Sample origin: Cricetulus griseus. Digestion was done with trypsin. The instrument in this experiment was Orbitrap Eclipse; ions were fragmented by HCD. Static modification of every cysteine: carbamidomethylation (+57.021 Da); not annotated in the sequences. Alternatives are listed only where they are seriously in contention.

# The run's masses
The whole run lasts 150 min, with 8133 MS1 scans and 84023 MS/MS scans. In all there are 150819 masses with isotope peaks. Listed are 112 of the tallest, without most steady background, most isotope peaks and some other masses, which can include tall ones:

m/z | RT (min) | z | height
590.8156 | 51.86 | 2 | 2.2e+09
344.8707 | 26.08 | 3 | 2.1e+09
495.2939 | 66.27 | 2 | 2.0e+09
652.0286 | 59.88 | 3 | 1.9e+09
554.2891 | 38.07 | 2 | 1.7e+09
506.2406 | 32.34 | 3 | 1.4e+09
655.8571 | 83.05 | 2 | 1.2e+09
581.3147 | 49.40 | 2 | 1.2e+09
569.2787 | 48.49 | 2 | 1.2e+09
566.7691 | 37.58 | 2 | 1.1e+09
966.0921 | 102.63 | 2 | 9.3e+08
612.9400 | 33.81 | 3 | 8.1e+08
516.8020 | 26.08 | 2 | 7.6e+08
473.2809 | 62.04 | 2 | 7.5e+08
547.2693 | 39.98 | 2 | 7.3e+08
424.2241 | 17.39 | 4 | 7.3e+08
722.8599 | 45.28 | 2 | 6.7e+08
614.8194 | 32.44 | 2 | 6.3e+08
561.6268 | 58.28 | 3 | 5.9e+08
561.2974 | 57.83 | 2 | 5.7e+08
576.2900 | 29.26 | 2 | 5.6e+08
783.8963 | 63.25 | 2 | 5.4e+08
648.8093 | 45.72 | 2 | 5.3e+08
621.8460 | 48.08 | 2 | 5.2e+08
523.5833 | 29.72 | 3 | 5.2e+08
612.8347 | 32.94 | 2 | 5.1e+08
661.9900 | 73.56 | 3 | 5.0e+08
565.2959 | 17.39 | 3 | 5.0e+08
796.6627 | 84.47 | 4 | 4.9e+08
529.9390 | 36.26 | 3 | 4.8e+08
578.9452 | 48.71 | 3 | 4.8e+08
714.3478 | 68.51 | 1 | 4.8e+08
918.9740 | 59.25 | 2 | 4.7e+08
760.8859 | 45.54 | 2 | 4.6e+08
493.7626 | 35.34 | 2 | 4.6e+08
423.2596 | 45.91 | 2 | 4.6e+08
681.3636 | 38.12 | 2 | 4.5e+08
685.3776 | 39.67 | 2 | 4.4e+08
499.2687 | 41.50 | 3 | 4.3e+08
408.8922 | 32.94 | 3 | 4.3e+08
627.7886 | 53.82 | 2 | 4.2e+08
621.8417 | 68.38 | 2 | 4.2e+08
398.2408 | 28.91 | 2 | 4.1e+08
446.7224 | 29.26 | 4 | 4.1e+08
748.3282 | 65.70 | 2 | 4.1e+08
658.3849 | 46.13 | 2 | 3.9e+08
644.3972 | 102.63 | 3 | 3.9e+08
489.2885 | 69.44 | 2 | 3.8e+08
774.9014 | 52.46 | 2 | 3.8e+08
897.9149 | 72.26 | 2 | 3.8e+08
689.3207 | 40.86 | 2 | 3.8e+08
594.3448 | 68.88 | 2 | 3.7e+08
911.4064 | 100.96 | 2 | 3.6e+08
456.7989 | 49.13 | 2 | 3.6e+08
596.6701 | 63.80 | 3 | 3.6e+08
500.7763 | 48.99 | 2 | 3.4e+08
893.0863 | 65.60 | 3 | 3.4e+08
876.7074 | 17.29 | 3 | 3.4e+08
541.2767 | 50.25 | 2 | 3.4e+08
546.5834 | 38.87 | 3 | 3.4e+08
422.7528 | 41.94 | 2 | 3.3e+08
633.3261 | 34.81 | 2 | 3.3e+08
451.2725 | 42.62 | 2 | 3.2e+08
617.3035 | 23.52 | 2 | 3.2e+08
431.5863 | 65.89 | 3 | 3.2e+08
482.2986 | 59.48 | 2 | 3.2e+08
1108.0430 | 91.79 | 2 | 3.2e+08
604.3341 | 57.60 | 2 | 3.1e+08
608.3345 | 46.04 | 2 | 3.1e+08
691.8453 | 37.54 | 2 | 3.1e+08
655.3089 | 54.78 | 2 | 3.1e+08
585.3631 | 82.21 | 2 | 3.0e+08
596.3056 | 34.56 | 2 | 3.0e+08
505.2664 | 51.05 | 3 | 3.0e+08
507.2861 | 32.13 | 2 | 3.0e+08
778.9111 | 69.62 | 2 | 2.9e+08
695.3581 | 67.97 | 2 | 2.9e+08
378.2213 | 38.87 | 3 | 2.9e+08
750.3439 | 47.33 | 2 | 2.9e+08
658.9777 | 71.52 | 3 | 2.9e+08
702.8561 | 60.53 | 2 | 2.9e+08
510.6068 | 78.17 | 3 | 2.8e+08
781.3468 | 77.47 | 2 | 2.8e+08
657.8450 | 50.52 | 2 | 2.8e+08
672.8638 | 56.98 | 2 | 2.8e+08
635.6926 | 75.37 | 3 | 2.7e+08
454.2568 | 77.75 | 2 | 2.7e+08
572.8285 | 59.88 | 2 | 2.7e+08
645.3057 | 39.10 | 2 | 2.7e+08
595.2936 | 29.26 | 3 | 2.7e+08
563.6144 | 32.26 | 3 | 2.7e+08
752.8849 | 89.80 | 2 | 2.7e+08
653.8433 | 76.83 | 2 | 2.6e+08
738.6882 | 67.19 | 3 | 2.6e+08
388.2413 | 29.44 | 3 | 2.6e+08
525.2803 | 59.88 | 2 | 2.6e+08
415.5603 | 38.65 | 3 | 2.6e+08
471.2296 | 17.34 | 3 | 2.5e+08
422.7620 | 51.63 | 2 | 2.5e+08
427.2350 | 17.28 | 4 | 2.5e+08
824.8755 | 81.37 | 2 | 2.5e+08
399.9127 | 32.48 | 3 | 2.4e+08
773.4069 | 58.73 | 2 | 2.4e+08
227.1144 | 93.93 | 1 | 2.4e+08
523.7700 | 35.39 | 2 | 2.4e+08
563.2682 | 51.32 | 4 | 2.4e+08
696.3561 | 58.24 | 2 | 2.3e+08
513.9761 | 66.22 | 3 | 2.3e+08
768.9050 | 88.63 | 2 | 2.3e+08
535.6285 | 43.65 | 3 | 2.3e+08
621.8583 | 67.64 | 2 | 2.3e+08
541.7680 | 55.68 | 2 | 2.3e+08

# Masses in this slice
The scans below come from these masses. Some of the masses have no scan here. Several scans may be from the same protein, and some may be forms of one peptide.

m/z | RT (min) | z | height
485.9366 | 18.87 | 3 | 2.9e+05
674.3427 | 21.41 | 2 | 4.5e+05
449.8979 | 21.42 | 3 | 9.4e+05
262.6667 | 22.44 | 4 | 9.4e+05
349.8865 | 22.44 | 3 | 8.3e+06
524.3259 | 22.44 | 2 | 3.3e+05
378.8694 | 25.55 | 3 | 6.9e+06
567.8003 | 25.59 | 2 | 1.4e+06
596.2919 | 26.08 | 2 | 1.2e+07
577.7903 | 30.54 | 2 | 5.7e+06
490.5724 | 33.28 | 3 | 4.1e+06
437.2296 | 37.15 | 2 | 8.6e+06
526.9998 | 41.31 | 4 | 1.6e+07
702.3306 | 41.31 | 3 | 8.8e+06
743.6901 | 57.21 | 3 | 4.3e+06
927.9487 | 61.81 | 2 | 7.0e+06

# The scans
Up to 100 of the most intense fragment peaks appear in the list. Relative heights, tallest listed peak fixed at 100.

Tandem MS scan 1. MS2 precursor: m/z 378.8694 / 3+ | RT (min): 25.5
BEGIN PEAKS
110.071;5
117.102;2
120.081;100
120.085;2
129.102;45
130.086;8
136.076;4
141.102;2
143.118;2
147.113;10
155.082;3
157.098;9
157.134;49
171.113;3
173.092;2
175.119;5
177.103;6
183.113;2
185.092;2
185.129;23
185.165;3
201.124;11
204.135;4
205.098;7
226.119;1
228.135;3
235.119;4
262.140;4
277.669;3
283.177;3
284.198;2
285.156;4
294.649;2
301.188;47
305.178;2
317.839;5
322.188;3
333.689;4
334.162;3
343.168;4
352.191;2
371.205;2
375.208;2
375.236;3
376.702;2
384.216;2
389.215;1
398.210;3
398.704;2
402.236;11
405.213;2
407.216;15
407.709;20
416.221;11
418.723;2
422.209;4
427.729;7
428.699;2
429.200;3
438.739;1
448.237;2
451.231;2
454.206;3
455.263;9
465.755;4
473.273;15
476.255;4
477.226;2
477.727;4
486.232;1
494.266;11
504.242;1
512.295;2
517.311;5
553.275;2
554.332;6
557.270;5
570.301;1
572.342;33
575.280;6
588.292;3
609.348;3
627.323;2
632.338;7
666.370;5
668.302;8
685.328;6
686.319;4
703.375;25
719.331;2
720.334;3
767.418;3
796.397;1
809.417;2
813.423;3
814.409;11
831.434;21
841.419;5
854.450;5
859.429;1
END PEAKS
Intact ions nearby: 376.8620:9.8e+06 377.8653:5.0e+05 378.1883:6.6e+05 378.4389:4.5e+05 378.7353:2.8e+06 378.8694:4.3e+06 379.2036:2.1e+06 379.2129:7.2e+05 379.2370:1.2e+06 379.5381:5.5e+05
Proposed sequence: FGVQADRVDK
Est. probability: 99%
Source protein: Src substrate cortactin (Cttn, G3HQ69)
Assigned peaks: {"120.081": "immonium F", "129.102": "y1-H2O", "130.086": "y1-NH3", "147.113": "y1", "177.103": "a2", "205.098": "b2", "262.140": "y2", "285.156": "int. GVQ", "352.191": "y6 2+", "371.205": "int. DRV", "407.216": "y7-H2O 2+", "407.709": "y7-NH3 2+", "416.221": "y7 2+", "465.755": "y8 2+", "486.232": "b5-NH3", "494.266": "y9 2+", "517.311": "y4", "632.338": "y5", "703.375": "y6", "813.423": "y7-H2O", "814.409": "y7-NH3", "831.434": "y7"}
Likely also present: ALPSTGPHSLR (3+, m/z 379.21): y1 175.119, b2 185.129, y3 375.236, y4 512.295, y5 609.348, y6 666.370, y7 767.418, y8 854.450

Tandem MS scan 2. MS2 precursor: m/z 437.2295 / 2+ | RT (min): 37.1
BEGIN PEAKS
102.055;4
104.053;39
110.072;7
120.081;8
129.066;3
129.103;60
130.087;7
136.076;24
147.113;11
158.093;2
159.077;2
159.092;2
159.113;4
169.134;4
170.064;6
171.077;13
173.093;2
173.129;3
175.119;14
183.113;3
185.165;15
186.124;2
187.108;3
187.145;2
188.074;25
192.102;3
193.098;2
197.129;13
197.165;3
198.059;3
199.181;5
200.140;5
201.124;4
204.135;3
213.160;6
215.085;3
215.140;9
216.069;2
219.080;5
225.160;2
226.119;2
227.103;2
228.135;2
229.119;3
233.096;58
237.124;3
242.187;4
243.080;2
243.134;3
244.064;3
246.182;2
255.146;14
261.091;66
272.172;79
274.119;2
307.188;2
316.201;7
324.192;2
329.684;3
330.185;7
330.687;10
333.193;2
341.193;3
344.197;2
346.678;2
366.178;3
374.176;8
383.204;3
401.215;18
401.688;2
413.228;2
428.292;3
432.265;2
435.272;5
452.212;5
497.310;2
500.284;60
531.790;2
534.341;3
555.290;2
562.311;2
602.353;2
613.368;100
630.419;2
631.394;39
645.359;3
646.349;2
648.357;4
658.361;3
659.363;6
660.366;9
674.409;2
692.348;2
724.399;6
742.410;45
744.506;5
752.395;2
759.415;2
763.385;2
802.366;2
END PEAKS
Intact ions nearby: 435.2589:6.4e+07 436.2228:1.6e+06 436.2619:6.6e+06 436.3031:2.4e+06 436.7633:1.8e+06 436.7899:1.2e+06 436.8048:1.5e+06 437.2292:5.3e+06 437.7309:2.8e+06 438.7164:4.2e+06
Proposed sequence: MEIVEPR
Est. probability: 99%
Source protein: Nucleolar GTP-binding protein 1 (Gtpbp4, G3GR93)
Assigned peaks: {"102.055": "immonium E", "104.053": "immonium M", "158.093": "y1-NH3", "175.119": "y1", "185.165": "int. IV-CO", "201.124": "int. VE-CO", "213.160": "int. IV", "215.140": "int. EI-CO", "227.103": "int. EP", "229.119": "int. VE", "233.096": "a2", "243.080": "b2-H2O", "243.134": "int. EI", "255.146": "y2-NH3", "261.091": "b2", "272.172": "y2", "307.188": "y5 2+", "374.176": "b3", "383.204": "y3-H2O", "401.215": "y3", "500.284": "y4", "613.368": "y5", "724.399": "y6-H2O", "742.410": "y6"}

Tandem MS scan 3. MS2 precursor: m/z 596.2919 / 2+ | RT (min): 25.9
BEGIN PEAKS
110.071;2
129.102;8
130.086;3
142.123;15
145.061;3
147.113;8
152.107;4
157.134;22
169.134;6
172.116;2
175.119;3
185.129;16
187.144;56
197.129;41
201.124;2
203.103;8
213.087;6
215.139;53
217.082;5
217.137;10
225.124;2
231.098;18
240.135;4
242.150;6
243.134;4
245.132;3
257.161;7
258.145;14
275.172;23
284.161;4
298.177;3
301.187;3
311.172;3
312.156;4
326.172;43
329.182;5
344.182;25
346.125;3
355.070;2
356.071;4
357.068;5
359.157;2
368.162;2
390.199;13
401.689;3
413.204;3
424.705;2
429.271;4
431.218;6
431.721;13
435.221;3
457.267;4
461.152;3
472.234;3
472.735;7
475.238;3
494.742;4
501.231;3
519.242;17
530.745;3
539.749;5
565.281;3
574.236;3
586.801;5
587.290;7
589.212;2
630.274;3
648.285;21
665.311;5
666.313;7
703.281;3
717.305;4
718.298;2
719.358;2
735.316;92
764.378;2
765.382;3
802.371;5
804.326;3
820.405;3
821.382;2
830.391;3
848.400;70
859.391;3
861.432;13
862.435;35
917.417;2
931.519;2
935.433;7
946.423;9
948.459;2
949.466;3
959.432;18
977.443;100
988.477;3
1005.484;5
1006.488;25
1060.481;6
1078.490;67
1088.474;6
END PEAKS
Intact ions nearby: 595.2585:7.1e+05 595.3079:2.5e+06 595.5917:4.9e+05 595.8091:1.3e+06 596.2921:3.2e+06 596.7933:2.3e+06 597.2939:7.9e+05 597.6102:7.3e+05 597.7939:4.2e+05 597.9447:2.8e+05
Proposed sequence: ITELSEEDQK
Est. probability: 99%
Source protein: Nucleolar GTP-binding protein 1 (Gtpbp4, G3GR93)
Assigned peaks: {"129.102": "y1-H2O", "130.086": "y1-NH3", "147.113": "y1", "187.144": "a2", "197.129": "b2-H2O", "201.124": "int. LS", "203.103": "int. TE-CO", "213.087": "int. TE-H2O", "215.139": "b2", "217.082": "int. SE", "225.124": "int. EL-H2O", "231.098": "int. TE", "243.134": "int. EL", "257.161": "y2-H2O", "258.145": "y2-NH3", "275.172": "y2", "326.172": "b3-H2O", "344.182": "b3", "346.125": "int. SEE", "359.157": "y6-H2O 2+", "368.162": "y6 2+", "390.199": "y3", "424.705": "y7 2+", "429.271": "a4", "457.267": "b4", "461.152": "int. SEED", "501.231": "y4-H2O", "519.242": "y4", "530.745": "y9-H2O 2+", "539.749": "y9 2+", "587.290": "precursor-H2O 2+", "630.274": "y5-H2O", "648.285": "y5", "717.305": "y6-H2O", "735.316": "y6", "830.391": "y7-H2O", "848.400": "y7", "917.417": "b8", "959.432": "y8-H2O", "977.443": "y8", "1060.481": "y9-H2O", "1078.490": "y9"}
Likely also present: ALGSPVTESNSK (2+, m/z 595.31): b2 185.129, b3 242.150, b4 329.182, y4 435.221, y6 665.311, y7 764.378, y8 861.432, y9 948.459, y10 1005.484

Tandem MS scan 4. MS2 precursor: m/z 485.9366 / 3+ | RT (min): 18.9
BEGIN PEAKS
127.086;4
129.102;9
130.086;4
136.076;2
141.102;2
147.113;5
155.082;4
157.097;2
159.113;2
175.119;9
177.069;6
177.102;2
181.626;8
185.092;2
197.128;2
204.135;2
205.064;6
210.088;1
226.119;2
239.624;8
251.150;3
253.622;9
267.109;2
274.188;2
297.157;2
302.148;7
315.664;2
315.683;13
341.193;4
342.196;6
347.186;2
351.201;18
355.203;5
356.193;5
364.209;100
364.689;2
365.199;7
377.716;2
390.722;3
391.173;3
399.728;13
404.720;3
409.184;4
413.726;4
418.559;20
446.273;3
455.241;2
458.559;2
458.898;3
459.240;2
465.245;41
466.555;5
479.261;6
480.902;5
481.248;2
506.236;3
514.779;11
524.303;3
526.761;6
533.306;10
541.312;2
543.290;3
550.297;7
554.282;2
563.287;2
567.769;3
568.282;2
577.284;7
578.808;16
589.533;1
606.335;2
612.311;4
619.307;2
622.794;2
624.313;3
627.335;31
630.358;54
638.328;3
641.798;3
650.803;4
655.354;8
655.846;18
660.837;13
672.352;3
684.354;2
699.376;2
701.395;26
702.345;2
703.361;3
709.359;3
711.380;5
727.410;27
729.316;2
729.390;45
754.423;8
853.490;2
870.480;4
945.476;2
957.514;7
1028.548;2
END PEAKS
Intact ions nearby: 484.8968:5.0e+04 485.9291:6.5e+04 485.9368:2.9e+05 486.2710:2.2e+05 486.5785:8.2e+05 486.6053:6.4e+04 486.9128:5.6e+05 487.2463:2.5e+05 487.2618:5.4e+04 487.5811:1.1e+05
Proposed sequence: KREESVPPSSIAR
Est. probability: 99%
Source protein: Nucleolar GTP-binding protein 1 (Gtpbp4, G3GR93)
Assigned peaks: {"157.097": "int. PS-CO", "175.119": "y1", "185.092": "int. PS", "197.128": "int. VP", "315.664": "b5 2+", "315.683": "y6 2+", "355.203": "y7-H2O 2+", "356.193": "b6-H2O 2+", "364.209": "y7 2+", "365.199": "b6 2+", "404.720": "b7-H2O 2+", "413.726": "b7 2+", "446.273": "y4", "533.306": "y5", "543.290": "b4", "612.311": "b5-H2O", "630.358": "y6", "655.354": "y12-H2O 2+", "655.846": "y12-NH3 2+", "701.395": "a6", "711.380": "b6-H2O", "727.410": "y7", "729.390": "b6"}

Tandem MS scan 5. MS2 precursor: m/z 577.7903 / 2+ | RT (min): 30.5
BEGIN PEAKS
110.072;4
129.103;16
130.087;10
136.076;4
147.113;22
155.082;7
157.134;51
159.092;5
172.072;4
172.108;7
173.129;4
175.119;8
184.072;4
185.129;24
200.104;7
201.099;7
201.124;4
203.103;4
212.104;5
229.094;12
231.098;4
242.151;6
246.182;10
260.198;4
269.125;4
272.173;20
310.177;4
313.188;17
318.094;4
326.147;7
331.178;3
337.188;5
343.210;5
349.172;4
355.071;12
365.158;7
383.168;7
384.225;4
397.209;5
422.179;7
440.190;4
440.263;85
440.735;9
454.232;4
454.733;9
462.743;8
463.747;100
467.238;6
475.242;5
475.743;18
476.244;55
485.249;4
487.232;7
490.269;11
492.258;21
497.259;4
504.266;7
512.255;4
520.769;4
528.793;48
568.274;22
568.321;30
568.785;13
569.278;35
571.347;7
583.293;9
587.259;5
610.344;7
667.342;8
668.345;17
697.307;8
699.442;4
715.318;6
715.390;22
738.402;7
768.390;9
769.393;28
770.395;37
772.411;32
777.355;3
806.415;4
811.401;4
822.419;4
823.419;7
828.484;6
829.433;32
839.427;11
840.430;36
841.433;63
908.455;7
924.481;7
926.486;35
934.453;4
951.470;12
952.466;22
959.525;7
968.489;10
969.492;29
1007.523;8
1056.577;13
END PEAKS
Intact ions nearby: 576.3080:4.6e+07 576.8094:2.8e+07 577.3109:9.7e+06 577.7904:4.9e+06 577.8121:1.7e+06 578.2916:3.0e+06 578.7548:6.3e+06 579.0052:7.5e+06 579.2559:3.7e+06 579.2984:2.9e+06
Proposed sequence: GGGGPGGFQPAPR
Est. probability: 99%
Source protein: Purine rich element binding protein B (A0A8C2L9N9)
Assigned peaks: {"172.072": "b3", "175.119": "y1", "201.099": "a4", "212.104": "int. GGP", "229.094": "b4", "269.125": "int. GGGP", "272.173": "y2", "326.147": "b5", "343.210": "y3", "365.158": "b6-H2O", "383.168": "b6", "422.179": "b7-H2O", "440.190": "b7", "440.263": "y4", "463.747": "y9 2+", "487.232": "int. PGGFQ", "492.258": "y10 2+", "512.255": "y11-NH3 2+", "520.769": "y11 2+", "568.321": "y5", "568.785": "precursor-H2O 2+", "569.278": "precursor-NH3 2+", "587.259": "b8", "697.307": "b9-H2O", "715.318": "b9", "715.390": "y6", "772.411": "y7", "829.433": "y8", "926.486": "y9"}
Likely also present: ALQATVGNSYK (2+, m/z 576.31): y1 147.113, b2 185.129, y2 310.177, b3 313.188, b4 384.225, y3 397.209, y5 568.274, y6 667.342, y7 768.390, y8 839.427

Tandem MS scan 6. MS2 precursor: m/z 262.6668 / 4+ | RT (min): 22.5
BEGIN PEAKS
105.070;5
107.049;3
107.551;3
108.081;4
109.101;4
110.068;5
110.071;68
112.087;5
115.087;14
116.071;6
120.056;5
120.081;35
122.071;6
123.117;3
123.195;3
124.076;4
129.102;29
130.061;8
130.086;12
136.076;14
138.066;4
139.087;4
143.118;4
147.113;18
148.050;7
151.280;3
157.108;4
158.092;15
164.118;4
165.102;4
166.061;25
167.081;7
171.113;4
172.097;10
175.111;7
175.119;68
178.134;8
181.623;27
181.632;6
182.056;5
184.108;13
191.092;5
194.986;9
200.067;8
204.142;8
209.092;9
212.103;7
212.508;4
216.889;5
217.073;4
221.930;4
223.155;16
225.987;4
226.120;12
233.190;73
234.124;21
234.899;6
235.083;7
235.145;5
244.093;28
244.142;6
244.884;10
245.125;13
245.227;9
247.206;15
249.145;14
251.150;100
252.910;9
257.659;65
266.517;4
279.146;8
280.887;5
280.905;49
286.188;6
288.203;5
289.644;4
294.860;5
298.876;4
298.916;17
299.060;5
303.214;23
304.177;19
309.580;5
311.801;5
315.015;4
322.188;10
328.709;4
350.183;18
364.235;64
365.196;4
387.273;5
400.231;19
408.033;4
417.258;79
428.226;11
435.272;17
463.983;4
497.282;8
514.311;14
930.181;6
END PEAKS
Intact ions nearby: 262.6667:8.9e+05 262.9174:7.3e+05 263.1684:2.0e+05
Proposed sequence: LHLAVPNKR
Est. probability: 99%
Source protein: Nucleolar GTP-binding protein 1 (Gtpbp4, G3GR93)
Assigned peaks: {"110.071": "immonium H", "112.087": "immonium R-NH3", "143.118": "int. AV-CO", "157.108": "y1-H2O", "158.092": "y1-NH3", "171.113": "int. AV", "175.119": "y1", "184.108": "int. PN-CO", "212.103": "int. PN", "223.155": "a2", "249.145": "y4-NH3 2+", "251.150": "b2", "257.659": "y4 2+", "286.188": "y2-NH3", "303.214": "y2", "322.188": "int. HLA", "364.235": "b3", "400.231": "y3-NH3", "417.258": "y3", "435.272": "b4", "497.282": "y4-NH3", "514.311": "y4"}

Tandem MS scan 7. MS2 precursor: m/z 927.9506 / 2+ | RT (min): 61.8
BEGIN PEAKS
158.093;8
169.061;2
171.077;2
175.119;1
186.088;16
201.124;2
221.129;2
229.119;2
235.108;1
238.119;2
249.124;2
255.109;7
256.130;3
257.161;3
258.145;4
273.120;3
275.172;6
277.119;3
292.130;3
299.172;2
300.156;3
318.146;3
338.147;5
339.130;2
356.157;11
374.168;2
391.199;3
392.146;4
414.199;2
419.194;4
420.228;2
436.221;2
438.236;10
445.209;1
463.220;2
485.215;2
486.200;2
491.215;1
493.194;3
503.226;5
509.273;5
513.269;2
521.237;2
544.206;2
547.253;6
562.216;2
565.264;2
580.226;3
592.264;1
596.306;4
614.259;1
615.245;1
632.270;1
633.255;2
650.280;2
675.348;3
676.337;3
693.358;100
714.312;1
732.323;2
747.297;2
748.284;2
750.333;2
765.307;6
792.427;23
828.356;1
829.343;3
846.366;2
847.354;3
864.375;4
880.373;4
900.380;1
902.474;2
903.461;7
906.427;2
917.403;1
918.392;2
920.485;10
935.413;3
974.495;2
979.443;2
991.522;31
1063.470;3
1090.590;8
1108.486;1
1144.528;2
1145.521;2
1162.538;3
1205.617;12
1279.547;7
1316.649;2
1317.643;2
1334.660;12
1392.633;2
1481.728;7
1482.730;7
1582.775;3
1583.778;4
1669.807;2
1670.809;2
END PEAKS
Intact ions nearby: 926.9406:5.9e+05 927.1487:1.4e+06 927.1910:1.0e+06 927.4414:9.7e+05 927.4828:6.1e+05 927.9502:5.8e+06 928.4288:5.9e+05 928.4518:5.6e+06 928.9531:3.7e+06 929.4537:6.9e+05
Proposed sequence: NASTFEDVAQVPSAYQK
Est. probability: 99%
Source protein: Src substrate cortactin (Cttn, G3HQ69)
Assigned peaks: {"158.093": "a2", "169.061": "b2-NH3", "186.088": "b2", "221.129": "int. TF-CO", "235.108": "int. AY", "238.119": "int. PSA-H2O", "249.124": "int. TF", "255.109": "b3-H2O", "256.130": "int. PSA", "257.161": "y2-H2O", "258.145": "y2-NH3", "273.120": "b3", "275.172": "y2", "277.119": "int. FE", "292.130": "int. YQ", "299.172": "int. VAQ", "356.157": "b4-H2O", "374.168": "b4", "392.146": "int. FED", "414.199": "int. DVAQ", "419.194": "int. PSAY", "420.228": "y3-H2O", "438.236": "y3", "491.215": "int. FEDV", "493.194": "int. TFED", "503.226": "b5-H2O", "509.273": "y4", "521.237": "b5", "547.253": "int. PSAYQ", "596.306": "y5", "632.270": "b6-H2O", "633.255": "b6-NH3", "650.280": "b6", "675.348": "y6-H2O", "676.337": "y6-NH3", "693.358": "y6", "747.297": "b7-H2O", "748.284": "b7-NH3", "765.307": "b7", "792.427": "y7", "846.366": "b8-H2O", "847.354": "b8-NH3", "864.375": "b8", "902.474": "y8-H2O", "903.461": "y8-NH3", "917.403": "b9-H2O", "918.392": "b9-NH3", "920.485": "y8", "935.413": "b9", "974.495": "y9-NH3", "991.522": "y9", "1063.470": "b10", "1090.590": "y10", "1144.528": "b11-H2O", "1145.521": "b11-NH3", "1162.538": "b11", "1205.617": "y11", "1316.649": "y12-H2O", "1317.643": "y12-NH3", "1334.660": "y12", "1481.728": "y13", "1482.730": "y13 13C", "1582.775": "y14", "1583.778": "y14 13C", "1669.807": "y15", "1670.809": "y15 13C"}

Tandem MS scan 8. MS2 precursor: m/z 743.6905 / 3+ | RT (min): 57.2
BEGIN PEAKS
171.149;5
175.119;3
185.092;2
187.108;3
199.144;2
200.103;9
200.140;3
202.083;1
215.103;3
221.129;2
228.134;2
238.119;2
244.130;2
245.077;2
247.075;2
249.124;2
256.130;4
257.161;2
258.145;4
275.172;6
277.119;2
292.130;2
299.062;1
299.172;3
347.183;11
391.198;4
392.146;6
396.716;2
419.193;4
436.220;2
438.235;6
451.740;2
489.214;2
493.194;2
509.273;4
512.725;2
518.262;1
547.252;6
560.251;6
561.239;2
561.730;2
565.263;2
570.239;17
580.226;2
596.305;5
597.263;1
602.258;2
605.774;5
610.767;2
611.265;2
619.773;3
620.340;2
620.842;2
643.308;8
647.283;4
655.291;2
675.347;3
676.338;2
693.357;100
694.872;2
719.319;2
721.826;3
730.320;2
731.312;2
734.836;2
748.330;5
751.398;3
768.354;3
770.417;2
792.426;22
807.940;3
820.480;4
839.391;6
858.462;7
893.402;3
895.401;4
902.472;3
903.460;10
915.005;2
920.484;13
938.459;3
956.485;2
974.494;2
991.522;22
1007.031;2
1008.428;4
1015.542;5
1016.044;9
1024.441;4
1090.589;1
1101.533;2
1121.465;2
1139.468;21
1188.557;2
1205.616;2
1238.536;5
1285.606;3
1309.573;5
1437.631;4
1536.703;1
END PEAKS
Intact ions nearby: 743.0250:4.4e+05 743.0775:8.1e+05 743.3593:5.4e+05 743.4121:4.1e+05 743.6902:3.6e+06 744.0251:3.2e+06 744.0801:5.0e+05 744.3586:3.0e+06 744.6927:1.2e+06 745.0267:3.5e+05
Compared with scan 7, this peptide measures about 374.16 Da heavier. Recurring here: scan 7's y4, y5, y6, y7, y8, y9, y10 and y11. Shifted by that mass: that scan's b2 to 560.251 (b5 here), b3 to 647.283 (b6 here), b4 to 748.330 (b7 here), b5 to 895.401 (b8 here), b6 to 1024.441 (b9 here).
Proposed sequence: MDKNASTFEDVAQVPSAYQK
Est. probability: 99%
Source protein: Src substrate cortactin (Cttn, G3HQ69)
Assigned peaks: {"185.092": "int. PS", "187.108": "int. DV-CO", "200.103": "int. AQ", "200.140": "int. QV-CO", "215.103": "int. DV", "221.129": "int. TF-CO", "228.134": "int. QV", "238.119": "int. PSA-H2O", "244.130": "int. DK", "245.077": "int. ED", "247.075": "b2", "249.124": "int. TF", "256.130": "int. PSA", "257.161": "y2-H2O", "258.145": "y2-NH3", "275.172": "y2", "277.119": "int. FE", "292.130": "int. YQ", "299.172": "int. VAQ", "347.183": "y6 2+", "392.146": "int. FED", "396.716": "y7 2+", "419.193": "int. PSAY", "438.235": "y3", "451.740": "y8-H2O 2+", "489.214": "b4", "493.194": "int. TFED", "509.273": "y4", "512.725": "b9 2+", "547.252": "int. PSAYQ", "560.251": "b5", "561.730": "b10-NH3 2+", "570.239": "b10 2+", "596.305": "y5", "610.767": "b11-H2O 2+", "611.265": "b11-NH3 2+", "619.773": "b11 2+", "647.283": "b6", "655.291": "b12 2+", "675.347": "y6-H2O", "693.357": "y6", "719.319": "b13 2+", "730.320": "b7-H2O", "748.330": "b7", "792.426": "y7", "895.401": "b8", "902.472": "y8-H2O", "903.460": "y8-NH3", "920.484": "y8", "974.494": "y9-NH3", "991.522": "y9", "1024.441": "b9", "1090.589": "y10", "1121.465": "b10-H2O", "1139.468": "b10", "1205.616": "y11", "1238.536": "b11", "1309.573": "b12", "1437.631": "b13", "1536.703": "b14"}

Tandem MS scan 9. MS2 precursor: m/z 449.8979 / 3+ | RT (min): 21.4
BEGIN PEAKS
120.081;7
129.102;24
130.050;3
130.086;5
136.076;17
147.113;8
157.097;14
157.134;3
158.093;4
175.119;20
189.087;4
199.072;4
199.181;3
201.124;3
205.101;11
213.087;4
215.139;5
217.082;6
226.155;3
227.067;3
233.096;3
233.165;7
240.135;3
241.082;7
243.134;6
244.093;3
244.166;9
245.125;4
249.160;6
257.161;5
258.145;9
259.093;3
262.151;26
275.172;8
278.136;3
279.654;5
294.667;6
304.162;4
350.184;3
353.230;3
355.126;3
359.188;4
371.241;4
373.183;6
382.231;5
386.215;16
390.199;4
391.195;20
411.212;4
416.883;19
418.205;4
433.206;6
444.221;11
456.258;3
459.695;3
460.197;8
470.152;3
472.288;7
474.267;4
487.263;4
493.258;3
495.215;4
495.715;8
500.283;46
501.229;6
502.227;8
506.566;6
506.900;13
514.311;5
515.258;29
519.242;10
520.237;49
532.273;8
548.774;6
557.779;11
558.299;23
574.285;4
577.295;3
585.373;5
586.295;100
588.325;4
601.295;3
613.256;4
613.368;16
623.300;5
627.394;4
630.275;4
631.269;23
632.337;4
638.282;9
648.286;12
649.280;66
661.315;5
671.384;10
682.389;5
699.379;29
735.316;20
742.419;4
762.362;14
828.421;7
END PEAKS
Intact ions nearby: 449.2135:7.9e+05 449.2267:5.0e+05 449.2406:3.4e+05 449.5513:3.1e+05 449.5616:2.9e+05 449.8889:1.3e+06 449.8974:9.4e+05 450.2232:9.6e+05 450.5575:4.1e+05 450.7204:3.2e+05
Against scan 3, this peptide measures about 156.10 Da heavier. Shared peaks include scan 3's y1, y2, y3, y4, y5 and y6. Moved by the same mass: that scan's b2 to 371.241 (b3 here), b3 to 500.283 (b4 here), b4 to 613.368 (b5 here).
Proposed sequence: RITELSEEDQK
Est. probability: 99%
Source protein: Nucleolar GTP-binding protein 1 (Gtpbp4, G3GR93)
Assigned peaks: {"129.102": "y1-H2O", "130.086": "y1-NH3", "147.113": "y1", "257.161": "y2-H2O", "258.145": "y2-NH3", "275.172": "y2", "353.230": "b3-H2O", "371.241": "b3", "390.199": "y3", "444.221": "precursor-NH3 3+", "472.288": "a4", "500.283": "b4", "501.229": "y4-H2O", "519.242": "y4", "585.373": "a5", "601.295": "b10 2+", "613.368": "b5", "630.275": "y5-H2O", "648.286": "y5", "682.389": "b6-H2O", "735.316": "y6"}
Likely also present: SRAEAALEEESR (3+, m/z 449.89): y1 175.119, y2 262.151, y3 391.195, b5 515.258, y4 520.237, b6 586.295, y5 649.280, b7 699.379, y6 762.362, b8 828.421

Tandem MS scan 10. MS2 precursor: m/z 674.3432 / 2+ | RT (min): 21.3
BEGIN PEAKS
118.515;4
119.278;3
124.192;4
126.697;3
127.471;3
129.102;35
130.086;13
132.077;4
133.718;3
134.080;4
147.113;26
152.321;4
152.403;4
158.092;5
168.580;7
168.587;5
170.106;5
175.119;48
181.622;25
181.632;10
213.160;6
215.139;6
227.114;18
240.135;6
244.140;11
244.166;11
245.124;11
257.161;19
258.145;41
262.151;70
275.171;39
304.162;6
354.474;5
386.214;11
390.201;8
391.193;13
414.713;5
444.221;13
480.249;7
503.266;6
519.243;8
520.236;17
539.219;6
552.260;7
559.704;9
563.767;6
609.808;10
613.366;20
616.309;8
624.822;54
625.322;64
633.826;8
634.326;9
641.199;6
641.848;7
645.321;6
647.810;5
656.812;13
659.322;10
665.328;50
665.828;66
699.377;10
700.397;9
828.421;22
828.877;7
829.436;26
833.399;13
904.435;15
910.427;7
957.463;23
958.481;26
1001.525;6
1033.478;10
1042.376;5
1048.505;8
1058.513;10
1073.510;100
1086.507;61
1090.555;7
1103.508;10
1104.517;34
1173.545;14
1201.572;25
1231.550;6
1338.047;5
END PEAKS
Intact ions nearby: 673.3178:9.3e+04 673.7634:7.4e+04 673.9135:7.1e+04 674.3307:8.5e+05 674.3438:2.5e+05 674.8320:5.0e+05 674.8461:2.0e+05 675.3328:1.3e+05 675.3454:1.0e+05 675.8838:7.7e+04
The same neutral mass as scan 9, in a different charge state and at about the same time. The peaks in common include scan 9's b5, y1, y2, y3 and y4.
Proposed sequence: RITELSEEDQK
Est. probability: 99%
Source protein: Nucleolar GTP-binding protein 1 (Gtpbp4, G3GR93)
Assigned peaks: {"129.102": "y1-H2O", "130.086": "y1-NH3", "147.113": "y1", "257.161": "y2-H2O", "258.145": "y2-NH3", "275.171": "y2", "390.201": "y3", "519.243": "y4", "613.366": "b5", "665.328": "precursor-H2O 2+", "665.828": "precursor-NH3 2+", "700.397": "b6", "829.436": "b7", "958.481": "b8", "1073.510": "b9", "1201.572": "b10"}
Likely also present: SRAEAALEEESR (2+, m/z 674.33): y1 175.119, b2 244.140, y2 262.151, y3 391.193, b4 444.221, y4 520.236, b7 699.377, b8 828.421, y7 833.399, y8 904.435, b9 957.463, y9 1033.478, b10 1086.507, y10 1104.517, b11 1173.545

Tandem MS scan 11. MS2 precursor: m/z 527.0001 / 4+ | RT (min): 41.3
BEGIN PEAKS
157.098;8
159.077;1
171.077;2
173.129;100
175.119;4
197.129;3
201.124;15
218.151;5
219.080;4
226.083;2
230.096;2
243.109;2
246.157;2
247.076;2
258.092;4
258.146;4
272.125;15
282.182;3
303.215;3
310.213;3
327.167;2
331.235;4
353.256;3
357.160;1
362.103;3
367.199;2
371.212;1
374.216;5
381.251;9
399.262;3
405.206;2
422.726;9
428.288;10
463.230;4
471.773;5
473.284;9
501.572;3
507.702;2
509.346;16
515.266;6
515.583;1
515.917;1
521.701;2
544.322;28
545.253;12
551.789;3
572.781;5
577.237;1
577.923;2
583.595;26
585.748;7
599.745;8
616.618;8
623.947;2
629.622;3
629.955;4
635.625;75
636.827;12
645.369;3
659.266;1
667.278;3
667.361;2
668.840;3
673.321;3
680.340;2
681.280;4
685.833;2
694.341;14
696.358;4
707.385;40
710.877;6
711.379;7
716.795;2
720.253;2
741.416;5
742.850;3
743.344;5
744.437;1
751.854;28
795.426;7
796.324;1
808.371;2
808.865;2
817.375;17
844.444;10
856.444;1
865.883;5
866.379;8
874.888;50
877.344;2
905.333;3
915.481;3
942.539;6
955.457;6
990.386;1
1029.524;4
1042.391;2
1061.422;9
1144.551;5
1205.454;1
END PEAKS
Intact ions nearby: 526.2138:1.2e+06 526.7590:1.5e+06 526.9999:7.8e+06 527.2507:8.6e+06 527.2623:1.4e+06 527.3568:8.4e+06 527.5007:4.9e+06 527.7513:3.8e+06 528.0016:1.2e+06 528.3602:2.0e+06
Proposed sequence: SLGVDMDDKDNAHYAVQAR
Est. probability: 99%
Source protein: Nucleolar GTP-binding protein 1 (Gtpbp4, G3GR93)
Assigned peaks: {"157.098": "int. GV", "173.129": "a2", "175.119": "y1", "201.124": "b2", "219.080": "int. DM-CO", "246.157": "y2", "247.076": "int. DM", "258.146": "b3", "272.125": "int. GVD", "362.103": "int. DMD", "374.216": "y3", "422.726": "y7 2+", "463.230": "y12 3+", "473.284": "y4", "501.572": "y13 3+", "515.266": "y9 2+", "544.322": "y5", "545.253": "y14 3+", "572.781": "y10 2+", "577.923": "b16 3+", "583.595": "y15 3+", "616.618": "y16 3+", "635.625": "y17 3+", "636.827": "y11 2+", "673.321": "y18 3+", "685.833": "y12-NH3 2+", "694.341": "y12 2+", "707.385": "y6", "742.850": "y13-H2O 2+", "743.344": "y13-NH3 2+", "751.854": "y13 2+", "808.371": "y14-H2O 2+", "808.865": "y14-NH3 2+", "817.375": "y14 2+", "844.444": "y7", "865.883": "y15-H2O 2+", "866.379": "y15-H2O 2+ 13C", "874.888": "y15 2+", "915.481": "y8", "1029.524": "y9", "1144.551": "y10"}

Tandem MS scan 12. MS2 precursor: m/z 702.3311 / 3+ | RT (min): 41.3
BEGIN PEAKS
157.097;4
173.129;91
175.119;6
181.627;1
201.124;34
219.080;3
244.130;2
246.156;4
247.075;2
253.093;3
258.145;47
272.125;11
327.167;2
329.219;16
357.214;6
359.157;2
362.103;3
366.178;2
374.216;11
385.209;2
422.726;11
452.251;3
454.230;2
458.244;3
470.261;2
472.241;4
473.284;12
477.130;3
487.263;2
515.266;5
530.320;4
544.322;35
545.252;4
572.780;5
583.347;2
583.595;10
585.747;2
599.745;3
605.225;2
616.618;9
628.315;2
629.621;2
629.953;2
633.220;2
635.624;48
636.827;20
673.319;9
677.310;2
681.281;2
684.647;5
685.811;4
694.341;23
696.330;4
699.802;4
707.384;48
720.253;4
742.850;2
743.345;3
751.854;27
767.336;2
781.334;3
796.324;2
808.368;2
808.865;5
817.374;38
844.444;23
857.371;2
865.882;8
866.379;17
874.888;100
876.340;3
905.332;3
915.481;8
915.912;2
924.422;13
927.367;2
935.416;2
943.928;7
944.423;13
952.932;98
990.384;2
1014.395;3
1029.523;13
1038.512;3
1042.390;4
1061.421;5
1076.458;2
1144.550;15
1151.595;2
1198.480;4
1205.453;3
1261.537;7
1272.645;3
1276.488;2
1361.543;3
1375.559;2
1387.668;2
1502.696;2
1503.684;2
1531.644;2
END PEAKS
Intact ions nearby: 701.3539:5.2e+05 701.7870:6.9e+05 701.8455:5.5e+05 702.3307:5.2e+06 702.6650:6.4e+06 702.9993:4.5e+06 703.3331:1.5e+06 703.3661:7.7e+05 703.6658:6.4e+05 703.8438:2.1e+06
The same neutral mass as scan 11, at another charge and at about the same time. Shared peaks include that scan's y11 2+, y12 2+, y13 2+, y14 2+, y15 2+, y16 3+, y17 3+ and y18 3+.
Proposed sequence: SLGVDMDDKDNAHYAVQAR
Est. probability: 99%
Source protein: Nucleolar GTP-binding protein 1 (Gtpbp4, G3GR93)
Assigned peaks: {"157.097": "int. GV", "173.129": "a2", "175.119": "y1", "201.124": "b2", "219.080": "int. DM-CO", "244.130": "int. DK", "246.156": "y2", "247.075": "int. DM", "258.145": "b3", "272.125": "int. GVD", "329.219": "a4", "357.214": "b4", "359.157": "int. DDK", "362.103": "int. DMD", "374.216": "y3", "385.209": "int. LGVD", "422.726": "y7 2+", "454.230": "b5-H2O", "458.244": "y8 2+", "472.241": "b5", "473.284": "y4", "477.130": "int. DMDD", "515.266": "y9 2+", "544.322": "y5", "572.780": "y10 2+", "616.618": "y16 3+", "628.315": "y11-NH3 2+", "635.624": "y17 3+", "636.827": "y11 2+", "673.319": "y18 3+", "694.341": "y12 2+", "696.330": "precursor-H2O 3+", "699.802": "b13 2+", "707.384": "y6", "742.850": "y13-H2O 2+", "743.345": "y13-NH3 2+", "751.854": "y13 2+", "781.334": "b14 2+", "808.368": "y14-H2O 2+", "808.865": "y14-NH3 2+", "817.374": "y14 2+", "844.444": "y7", "865.882": "y15-H2O 2+", "866.379": "b16 2+", "874.888": "y15 2+", "915.481": "y8", "915.912": "y16-NH3 2+", "924.422": "y16 2+", "943.928": "y17-H2O 2+", "944.423": "y17-NH3 2+", "952.932": "y17 2+", "1029.523": "y9", "1076.458": "b10", "1144.550": "y10", "1261.537": "b12", "1272.645": "y11", "1387.668": "y12", "1502.696": "y13"}

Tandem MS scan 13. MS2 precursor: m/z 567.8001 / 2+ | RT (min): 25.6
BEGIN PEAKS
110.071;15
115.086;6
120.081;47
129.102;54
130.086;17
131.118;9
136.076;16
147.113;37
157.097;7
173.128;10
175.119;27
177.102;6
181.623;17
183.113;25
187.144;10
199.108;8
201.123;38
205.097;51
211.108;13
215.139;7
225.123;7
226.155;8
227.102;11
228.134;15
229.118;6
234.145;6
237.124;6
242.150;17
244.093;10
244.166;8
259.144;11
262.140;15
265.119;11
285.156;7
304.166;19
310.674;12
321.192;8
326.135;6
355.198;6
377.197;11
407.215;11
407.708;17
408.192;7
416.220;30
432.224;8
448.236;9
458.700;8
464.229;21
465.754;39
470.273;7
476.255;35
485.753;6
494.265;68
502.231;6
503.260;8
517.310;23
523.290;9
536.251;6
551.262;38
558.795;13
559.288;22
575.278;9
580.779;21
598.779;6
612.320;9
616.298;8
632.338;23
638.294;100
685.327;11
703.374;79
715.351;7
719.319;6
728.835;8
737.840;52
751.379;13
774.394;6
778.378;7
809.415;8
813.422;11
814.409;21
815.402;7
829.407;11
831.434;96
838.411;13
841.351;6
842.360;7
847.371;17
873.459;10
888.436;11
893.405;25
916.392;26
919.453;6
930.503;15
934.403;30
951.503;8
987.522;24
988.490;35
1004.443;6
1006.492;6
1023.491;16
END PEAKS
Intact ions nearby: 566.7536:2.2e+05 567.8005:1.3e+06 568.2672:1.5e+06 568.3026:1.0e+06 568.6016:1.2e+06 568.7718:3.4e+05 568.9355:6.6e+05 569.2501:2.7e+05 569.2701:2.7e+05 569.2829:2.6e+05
Same neutral mass as scan 1, in a different charge state and at about the same time. Recurring here: scan 1's y2, y4, y5, y6, y7, y7 2+, y8 2+ and y9 2+.
Proposed sequence: FGVQADRVDK
Est. probability: 99%
Source protein: Src substrate cortactin (Cttn, G3HQ69)
Assigned peaks: {"120.081": "immonium F", "129.102": "y1-H2O", "130.086": "y1-NH3", "147.113": "y1", "157.097": "int. GV", "177.102": "a2", "205.097": "b2", "228.134": "int. VQ", "262.140": "y2", "285.156": "int. GVQ", "304.166": "b3", "407.215": "y7-H2O 2+", "407.708": "y7-NH3 2+", "416.220": "y7 2+", "432.224": "b4", "465.754": "y8 2+", "485.753": "y9-NH3 2+", "494.265": "y9 2+", "503.260": "b5", "517.310": "y4", "558.795": "precursor-H2O 2+", "559.288": "precursor-NH3 2+", "632.338": "y5", "703.374": "y6", "774.394": "b7", "813.422": "y7-H2O", "814.409": "y7-NH3", "831.434": "y7", "873.459": "b8", "930.503": "y8", "987.522": "y9", "988.490": "b9"}

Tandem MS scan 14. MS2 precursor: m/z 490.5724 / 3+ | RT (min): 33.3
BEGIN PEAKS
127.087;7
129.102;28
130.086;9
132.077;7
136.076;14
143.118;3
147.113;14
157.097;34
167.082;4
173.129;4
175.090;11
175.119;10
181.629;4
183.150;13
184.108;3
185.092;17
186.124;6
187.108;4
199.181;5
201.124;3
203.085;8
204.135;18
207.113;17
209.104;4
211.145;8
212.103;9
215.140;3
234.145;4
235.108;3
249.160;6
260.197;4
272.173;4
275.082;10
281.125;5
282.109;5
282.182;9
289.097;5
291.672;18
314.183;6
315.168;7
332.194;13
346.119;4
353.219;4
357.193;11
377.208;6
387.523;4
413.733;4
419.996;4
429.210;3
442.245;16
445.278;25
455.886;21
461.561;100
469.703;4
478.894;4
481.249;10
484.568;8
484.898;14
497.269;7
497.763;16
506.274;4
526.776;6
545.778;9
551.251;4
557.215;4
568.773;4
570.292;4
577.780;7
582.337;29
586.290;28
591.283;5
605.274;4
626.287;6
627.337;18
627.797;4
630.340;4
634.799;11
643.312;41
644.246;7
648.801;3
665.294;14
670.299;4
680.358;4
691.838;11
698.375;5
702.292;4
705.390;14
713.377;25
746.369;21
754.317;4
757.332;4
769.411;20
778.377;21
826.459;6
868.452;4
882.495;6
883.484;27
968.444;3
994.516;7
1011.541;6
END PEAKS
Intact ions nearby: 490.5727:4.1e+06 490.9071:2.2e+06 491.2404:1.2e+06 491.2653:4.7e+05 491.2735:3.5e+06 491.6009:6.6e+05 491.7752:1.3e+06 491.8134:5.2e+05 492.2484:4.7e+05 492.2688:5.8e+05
Proposed sequence: SPNCQGLMHLQGK
Est. probability: 99%
Source protein: WD repeat-containing protein 82 (Wdr82, A0A8C2MQP7)
Assigned peaks: {"129.102": "y1-H2O", "130.086": "y1-NH3", "147.113": "y1", "157.097": "a2", "167.082": "b2-H2O", "184.108": "int. PN-CO", "185.092": "b2", "186.124": "y2-H2O", "187.108": "y2-NH3", "204.135": "y2", "212.103": "int. PN", "275.082": "int. NC", "281.125": "b3-H2O", "282.109": "b3-NH3", "289.097": "int. CQ", "291.672": "y5 2+", "314.183": "y3-H2O", "315.168": "y3-NH3", "332.194": "y3", "346.119": "int. CQG", "357.193": "y6 2+", "413.733": "y7 2+", "429.210": "y11 3+", "442.245": "y8 2+", "445.278": "y4", "461.561": "y12 3+", "484.568": "precursor-H2O 3+", "484.898": "precursor-NH3 3+", "497.763": "y9-NH3 2+", "506.274": "y9 2+", "557.215": "int. PNCQG", "577.780": "y10-NH3 2+", "582.337": "y5", "586.290": "y10 2+", "634.799": "y11-NH3 2+", "643.312": "y11 2+", "644.246": "b6", "670.299": "int. PNCQGL", "691.838": "y12 2+", "713.377": "y6", "757.332": "b7", "826.459": "y7", "883.484": "y8", "994.516": "y9-NH3", "1011.541": "y9"}

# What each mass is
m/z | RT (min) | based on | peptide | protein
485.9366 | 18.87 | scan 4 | KREESVPPSSIAR | Gtpbp4
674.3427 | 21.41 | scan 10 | RITELSEEDQK | Gtpbp4
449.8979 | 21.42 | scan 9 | RITELSEEDQK | Gtpbp4
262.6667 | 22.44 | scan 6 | LHLAVPNKR | Gtpbp4
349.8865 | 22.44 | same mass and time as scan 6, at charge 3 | LHLAVPNKR | Gtpbp4
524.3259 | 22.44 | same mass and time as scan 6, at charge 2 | LHLAVPNKR | Gtpbp4
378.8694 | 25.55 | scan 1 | FGVQADRVDK | Cttn
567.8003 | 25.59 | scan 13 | FGVQADRVDK | Cttn
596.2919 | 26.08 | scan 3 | ITELSEEDQK | Gtpbp4
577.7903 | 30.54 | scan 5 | GGGGPGGFQPAPR | Purine rich element binding protein B (A0A8C2L9N9)
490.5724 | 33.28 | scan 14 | SPNCQGLMHLQGK | Wdr82
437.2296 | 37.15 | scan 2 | MEIVEPR | Gtpbp4
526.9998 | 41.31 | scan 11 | SLGVDMDDKDNAHYAVQAR | Gtpbp4
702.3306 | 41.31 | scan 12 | SLGVDMDDKDNAHYAVQAR | Gtpbp4
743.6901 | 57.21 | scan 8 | MDKNASTFEDVAQVPSAYQK | Cttn
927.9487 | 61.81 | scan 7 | NASTFEDVAQVPSAYQK | Cttn

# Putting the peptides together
- Scans 1, 7, 8 and 13: 3 peptides of Src substrate cortactin (Cttn, G3HQ69). These scans cover residues 162-171 and 317-336 of its 550 residues.
- Scans 2, 3, 4, 6, 9, 10, 11 and 12: 6 peptides of Nucleolar GTP-binding protein 1 (Gtpbp4, G3GR93). These scans cover residues 295-305, 360-368, 388-394, 526-544 and 554-566 of its 634 residues.